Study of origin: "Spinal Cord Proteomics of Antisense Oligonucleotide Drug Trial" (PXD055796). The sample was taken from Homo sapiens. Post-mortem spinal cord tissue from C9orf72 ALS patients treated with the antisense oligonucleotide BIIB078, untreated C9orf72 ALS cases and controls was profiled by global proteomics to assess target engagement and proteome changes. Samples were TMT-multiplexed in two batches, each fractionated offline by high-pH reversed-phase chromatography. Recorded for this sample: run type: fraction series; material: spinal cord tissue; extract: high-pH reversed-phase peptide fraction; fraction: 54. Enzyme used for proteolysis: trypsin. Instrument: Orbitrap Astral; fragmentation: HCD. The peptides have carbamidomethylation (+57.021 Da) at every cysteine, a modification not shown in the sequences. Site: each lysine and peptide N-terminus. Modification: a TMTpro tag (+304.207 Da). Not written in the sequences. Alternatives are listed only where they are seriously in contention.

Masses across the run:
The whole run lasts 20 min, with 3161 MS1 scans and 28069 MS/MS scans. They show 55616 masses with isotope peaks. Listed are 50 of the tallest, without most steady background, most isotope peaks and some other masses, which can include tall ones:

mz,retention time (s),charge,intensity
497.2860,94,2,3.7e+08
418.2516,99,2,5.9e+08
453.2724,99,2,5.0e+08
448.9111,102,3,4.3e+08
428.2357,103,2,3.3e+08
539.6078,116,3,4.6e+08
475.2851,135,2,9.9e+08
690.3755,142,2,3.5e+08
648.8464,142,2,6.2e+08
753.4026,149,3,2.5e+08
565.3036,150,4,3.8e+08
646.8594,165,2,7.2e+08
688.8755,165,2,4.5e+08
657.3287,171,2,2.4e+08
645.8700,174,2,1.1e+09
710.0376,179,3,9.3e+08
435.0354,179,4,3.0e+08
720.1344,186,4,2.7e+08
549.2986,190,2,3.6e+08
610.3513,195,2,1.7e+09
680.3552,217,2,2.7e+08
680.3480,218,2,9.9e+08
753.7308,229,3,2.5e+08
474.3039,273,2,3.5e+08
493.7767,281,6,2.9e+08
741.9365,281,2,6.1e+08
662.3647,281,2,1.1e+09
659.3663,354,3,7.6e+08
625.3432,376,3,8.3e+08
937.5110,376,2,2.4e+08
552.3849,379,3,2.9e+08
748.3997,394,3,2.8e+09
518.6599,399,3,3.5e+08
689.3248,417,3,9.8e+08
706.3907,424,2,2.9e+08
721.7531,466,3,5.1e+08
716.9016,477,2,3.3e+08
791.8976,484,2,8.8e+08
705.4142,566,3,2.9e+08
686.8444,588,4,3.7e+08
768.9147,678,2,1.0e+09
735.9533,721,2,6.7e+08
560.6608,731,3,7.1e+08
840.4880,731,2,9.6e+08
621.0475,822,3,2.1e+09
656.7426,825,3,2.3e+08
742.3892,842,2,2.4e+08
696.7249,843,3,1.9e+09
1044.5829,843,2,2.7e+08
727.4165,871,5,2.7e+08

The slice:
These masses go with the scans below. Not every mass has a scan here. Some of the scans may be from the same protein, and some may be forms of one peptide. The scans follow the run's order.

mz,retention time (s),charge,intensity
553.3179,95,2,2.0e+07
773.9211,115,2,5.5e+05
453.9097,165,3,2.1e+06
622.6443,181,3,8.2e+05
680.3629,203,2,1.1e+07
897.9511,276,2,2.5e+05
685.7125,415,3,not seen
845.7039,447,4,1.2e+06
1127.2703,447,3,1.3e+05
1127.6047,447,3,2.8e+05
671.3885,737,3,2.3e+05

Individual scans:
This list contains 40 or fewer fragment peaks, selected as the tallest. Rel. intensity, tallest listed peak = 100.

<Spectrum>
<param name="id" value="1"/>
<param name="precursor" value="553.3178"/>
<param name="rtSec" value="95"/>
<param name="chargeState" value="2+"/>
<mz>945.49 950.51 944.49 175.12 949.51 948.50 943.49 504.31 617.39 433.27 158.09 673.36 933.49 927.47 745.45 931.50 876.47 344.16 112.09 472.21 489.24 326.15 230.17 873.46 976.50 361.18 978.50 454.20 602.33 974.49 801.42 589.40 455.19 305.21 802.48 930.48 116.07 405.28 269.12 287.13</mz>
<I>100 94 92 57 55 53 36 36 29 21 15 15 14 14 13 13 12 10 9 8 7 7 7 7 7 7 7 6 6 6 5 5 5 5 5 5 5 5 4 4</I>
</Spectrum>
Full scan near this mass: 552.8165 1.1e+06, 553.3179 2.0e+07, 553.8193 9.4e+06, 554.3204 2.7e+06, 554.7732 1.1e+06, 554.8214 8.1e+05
Annotated peaks: y1 +R at 175.12 | y3 +GE at 361.18 | y4 +Q at 489.24 | y5 +L at 602.33 | y6 +A at 673.36 | b1 +Q at 433.27 | b2 +A at 504.31 | b3 +L at 617.39 | b4 +Q at 745.45 | b5 +G at 802.48 | y1-NH3 at 158.09 | y2-NH3 at 287.13 | y3-NH3 at 344.16 | y4-NH3 at 472.21 | a1 at 405.28 | a3 at 589.40 | imm R-NH3 at 112.09 | cleaved tag at 305.21
Sequence: QALQGER
Probability correct: 99%
Close rivals: none found

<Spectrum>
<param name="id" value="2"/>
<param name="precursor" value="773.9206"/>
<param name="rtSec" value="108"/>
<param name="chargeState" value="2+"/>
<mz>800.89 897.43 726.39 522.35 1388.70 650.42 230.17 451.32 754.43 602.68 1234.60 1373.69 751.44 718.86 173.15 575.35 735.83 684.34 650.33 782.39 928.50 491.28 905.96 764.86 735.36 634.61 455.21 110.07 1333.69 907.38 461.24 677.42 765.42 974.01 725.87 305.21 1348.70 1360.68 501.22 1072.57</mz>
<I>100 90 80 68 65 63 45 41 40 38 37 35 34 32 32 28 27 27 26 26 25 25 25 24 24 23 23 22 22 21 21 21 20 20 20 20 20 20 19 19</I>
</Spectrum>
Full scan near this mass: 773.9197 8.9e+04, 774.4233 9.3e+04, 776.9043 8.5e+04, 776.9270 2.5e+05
Annotated peaks: y1 +K at 451.32 | y2 +A at 522.35 | y3 +Q at 650.42 | y5 +YD at 928.50 | b2 +GE at 491.28 | b4 +QY at 782.39 | b5 +D at 897.43 | p-NH3 2+ at 765.42 | cleaved tag at 305.21
Sequence: GEQYDQAK
Probability correct: 99%
Close rivals: none found

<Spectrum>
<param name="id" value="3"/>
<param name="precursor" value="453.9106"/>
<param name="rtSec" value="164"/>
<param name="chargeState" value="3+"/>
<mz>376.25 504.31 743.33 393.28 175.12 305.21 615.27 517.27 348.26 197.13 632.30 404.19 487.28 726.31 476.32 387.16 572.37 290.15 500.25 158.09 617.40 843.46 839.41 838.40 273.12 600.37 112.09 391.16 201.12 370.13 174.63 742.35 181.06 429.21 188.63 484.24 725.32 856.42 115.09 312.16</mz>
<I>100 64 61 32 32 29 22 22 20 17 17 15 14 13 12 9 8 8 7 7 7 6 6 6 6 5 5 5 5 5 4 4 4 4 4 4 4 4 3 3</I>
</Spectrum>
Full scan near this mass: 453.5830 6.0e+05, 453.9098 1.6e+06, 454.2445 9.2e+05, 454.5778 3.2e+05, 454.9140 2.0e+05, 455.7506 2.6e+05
Annotated peaks: none made
Sequence: none found

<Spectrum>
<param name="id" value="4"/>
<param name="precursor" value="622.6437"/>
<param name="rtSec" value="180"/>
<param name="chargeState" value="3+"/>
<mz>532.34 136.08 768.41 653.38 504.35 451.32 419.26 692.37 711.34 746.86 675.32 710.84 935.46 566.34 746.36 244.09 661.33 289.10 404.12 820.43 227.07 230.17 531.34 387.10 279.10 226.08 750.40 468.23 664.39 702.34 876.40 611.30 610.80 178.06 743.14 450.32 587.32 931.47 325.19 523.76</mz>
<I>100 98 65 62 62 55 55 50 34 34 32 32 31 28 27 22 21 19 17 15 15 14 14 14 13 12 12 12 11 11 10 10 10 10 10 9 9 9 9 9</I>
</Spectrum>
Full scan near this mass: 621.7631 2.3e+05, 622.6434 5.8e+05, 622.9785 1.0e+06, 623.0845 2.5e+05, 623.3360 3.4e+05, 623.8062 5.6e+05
Annotated peaks: y1 +K at 451.32 | y2 +D at 566.34 | y3 +S at 653.38 | y4 +D at 768.41 | y5 +Y at 931.47 | b2 +GG at 419.26 | b3 +I at 532.34 | b4 +C at 692.37 | b5 +Q at 820.43 | y4-H2O at 750.40 | a3 at 504.35 | internal QD at 244.09 | internal DY at 279.10 | internal CQ at 289.10 | internal CQD at 404.12 | imm Y at 136.08
Sequence: GGICQDYDSDK
Probability correct: 99%
Close rivals: none found

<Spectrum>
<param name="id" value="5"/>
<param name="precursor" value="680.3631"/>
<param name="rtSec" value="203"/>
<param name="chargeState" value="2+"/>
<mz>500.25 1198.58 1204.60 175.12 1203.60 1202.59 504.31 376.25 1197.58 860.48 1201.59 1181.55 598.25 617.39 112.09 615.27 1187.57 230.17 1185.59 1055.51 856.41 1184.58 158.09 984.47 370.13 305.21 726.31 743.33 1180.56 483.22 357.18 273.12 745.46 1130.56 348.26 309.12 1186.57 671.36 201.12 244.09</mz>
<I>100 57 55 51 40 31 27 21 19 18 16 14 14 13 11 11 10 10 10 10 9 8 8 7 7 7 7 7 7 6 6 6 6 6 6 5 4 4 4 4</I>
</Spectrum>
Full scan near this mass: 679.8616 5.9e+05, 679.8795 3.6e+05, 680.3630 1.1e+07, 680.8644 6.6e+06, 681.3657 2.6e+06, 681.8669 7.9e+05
Annotated peaks: y1 +R at 175.12 | y4 +LN(-17.03)D at 500.25 | y5 +D at 615.27 | y6 +Q at 743.33 | y7 +L at 856.41 | y8 +Q at 984.47 | b1 +A at 376.25 | b2 +Q at 504.31 | b3 +L at 617.39 | b4 +Q at 745.46 | b5 +D at 860.48 | y1-NH3 at 158.09 | y2-NH3 at 273.12 | y3-NH3 at 370.13 | y4-NH3 at 483.22 | y5-NH3 at 598.25 | y6-NH3 at 726.31 | a1 at 348.26 | p-H2O 2+ at 671.36 | internal QD at 244.09 | internal LQD at 357.18 | imm R-NH3 at 112.09 | cleaved tag at 305.21
Sequence: AQLQDLN(-17.03)DR
Probability correct: 70%
Close rivals: none found

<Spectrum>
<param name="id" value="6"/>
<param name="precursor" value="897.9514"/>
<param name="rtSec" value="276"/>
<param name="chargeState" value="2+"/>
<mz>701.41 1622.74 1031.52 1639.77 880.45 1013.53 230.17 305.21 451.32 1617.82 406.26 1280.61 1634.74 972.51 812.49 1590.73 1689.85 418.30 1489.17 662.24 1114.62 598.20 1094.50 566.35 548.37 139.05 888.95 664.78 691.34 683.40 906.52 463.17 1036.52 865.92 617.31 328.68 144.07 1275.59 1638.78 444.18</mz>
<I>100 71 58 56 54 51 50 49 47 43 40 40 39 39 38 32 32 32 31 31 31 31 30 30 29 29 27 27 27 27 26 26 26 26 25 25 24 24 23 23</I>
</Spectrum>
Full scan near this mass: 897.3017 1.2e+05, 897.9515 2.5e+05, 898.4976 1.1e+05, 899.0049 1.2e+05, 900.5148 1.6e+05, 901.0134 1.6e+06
Annotated peaks: y5 at 701.41 | y8 +QSD at 1031.52 | y10 +ED at 1275.59 | b1 +T at 406.26 | b7 at 1094.50 | y8-H2O at 1013.53 | p-H2O 2+ at 888.95 | cleaved tag at 305.21
Sequence: TNEDQSDQLVWR
Probability correct: 90%
Close rivals: none found

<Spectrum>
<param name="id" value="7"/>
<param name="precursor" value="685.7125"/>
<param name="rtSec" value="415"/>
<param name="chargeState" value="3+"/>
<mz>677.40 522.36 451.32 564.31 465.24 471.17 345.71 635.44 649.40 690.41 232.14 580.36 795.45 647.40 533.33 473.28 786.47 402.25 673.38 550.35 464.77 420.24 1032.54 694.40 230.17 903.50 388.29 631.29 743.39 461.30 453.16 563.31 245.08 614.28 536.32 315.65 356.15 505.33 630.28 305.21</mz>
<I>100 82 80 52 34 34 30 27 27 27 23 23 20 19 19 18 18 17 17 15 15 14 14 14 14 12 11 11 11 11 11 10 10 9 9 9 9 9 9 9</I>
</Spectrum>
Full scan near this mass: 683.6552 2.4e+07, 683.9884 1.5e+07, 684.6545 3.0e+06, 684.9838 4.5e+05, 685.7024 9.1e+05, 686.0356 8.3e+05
Annotated peaks: y1 +K at 451.32 | y2 +E at 580.36 | y3 +N at 694.40 | y4 +T at 795.45 | b1 +D at 420.24 | b2 +L at 533.33 | b3 +R(+0.98) at 690.41 | b3 2+ at 345.71 | b4 2+ +L at 402.25 | b6 2+ +AA at 473.28 | b3-NH3 at 673.38 | b4-NH3 at 786.47 | b6-NH3 2+ at 464.77 | a2 at 505.33 | cleaved tag at 305.21
Sequence: DLR(+0.98)LAAEDATNEK
Probability correct: 85%
Close rivals: none found

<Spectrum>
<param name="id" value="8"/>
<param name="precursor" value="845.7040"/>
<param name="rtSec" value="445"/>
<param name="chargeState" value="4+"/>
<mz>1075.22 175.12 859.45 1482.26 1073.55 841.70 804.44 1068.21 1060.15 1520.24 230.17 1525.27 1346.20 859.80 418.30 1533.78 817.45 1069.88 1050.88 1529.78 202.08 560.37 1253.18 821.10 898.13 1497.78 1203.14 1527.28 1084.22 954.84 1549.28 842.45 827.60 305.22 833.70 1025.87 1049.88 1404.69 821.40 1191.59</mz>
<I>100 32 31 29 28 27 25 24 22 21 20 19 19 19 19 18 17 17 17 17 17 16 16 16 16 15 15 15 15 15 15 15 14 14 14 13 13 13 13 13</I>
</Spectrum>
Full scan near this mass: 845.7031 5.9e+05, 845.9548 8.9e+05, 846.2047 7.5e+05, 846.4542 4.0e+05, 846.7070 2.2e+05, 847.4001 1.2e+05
Annotated peaks: y1 +R at 175.12 | y7 at 817.45 | y13 at 1529.78 | y19 2+ at 1253.18 | y20 3+ +A at 859.45 | y21 2+ +D at 1346.20 | b1 +L at 418.30 | b3 +AA at 560.37 | b5 +ED at 804.44 | b21 3+ at 954.84 | b8-NH3 at 1073.55
Sequence: LAAEDATNEKQALQGEREGLEETLR
Probability correct: 90%
Close rivals: none found

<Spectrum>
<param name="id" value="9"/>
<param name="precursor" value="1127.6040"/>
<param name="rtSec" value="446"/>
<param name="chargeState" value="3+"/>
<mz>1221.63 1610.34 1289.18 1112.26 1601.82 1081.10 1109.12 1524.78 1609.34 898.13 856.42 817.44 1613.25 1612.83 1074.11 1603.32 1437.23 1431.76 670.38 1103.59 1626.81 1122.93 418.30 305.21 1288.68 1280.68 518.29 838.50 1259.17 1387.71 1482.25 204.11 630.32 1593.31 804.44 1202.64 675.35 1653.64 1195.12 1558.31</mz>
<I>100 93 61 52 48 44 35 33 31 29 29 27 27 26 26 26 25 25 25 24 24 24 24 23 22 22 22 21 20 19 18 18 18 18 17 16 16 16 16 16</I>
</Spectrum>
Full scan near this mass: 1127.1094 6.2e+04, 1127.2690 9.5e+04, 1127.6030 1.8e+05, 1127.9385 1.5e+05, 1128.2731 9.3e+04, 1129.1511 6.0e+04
Annotated peaks: y4 at 518.29 | y7 +GLE at 817.44 | y16 2+ at 1081.10 | y18 2+ +NE at 1202.64 | y20 2+ +AT at 1288.68 | b5 at 804.44 | b21 2+ at 1431.76 | y23-H2O 2+ at 1437.23 | cleaved tag at 305.21 | y20 2+ 13C at 1289.18
Sequence: LAAEDATNEKQALQGEREGLEETLR isolated at M+1
Probability correct: 90%
Close rivals: none found

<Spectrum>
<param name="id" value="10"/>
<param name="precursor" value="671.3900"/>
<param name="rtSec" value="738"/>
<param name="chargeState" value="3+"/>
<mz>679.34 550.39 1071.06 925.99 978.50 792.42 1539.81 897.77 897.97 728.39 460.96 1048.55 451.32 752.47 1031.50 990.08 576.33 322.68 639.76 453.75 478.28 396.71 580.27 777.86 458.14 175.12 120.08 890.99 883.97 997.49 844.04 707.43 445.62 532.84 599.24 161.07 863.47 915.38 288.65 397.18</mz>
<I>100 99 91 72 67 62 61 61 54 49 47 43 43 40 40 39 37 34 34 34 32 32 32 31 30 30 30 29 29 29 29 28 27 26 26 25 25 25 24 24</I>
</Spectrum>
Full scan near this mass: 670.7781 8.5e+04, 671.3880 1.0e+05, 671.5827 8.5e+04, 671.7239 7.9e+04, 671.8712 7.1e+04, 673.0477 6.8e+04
Annotated peaks: y1 +K at 451.32 | y2 +V at 550.39 | y4 +MA at 752.47 | b2 +CD at 580.27 | b3 +V at 679.34 | b4 +I at 792.42 | b5 +A at 863.47 | b7 +QG at 1048.55 | b7-NH3 at 1031.50
Sequence: CDVIAQGIVMAVK
Probability correct: 99%
Close rivals: none found

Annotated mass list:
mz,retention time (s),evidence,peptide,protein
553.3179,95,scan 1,QALQGER,NEFL
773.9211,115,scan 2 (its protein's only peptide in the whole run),GEQYDQAK,CNOT1 (rests on one peptide)
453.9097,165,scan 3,not assigned,-
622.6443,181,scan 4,GGICQDYDSDK,CPNE6
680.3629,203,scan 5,AQLQDLN(-17.03)DR (uncertain),"NEFL, if the peptide is right"
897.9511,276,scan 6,TNEDQSDQLVWR,CPNE6
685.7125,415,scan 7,DLR(+0.98)LAAEDATNEK,NEFL
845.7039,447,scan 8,LAAEDATNEKQALQGEREGLEETLR,NEFL
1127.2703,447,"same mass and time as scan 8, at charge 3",LAAEDATNEKQALQGEREGLEETLR,NEFL
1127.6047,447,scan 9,LAAEDATNEKQALQGEREGLEETLR isolated at M+1,NEFL
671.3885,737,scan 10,CDVIAQGIVMAVK,SUCLA2

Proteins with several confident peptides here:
- Scans 1, 7, 8 and 9: 3 peptides of Neurofilament light polypeptide (NEFL, P07196). These scans cover residues 145-172 of its 543 residues. Scan 5 may belong here too.
- Scans 4 and 6: 2 peptides of Copine-6 (CPNE6, O95741). These scans cover residues 181-192 and 345-355 of its 557 residues.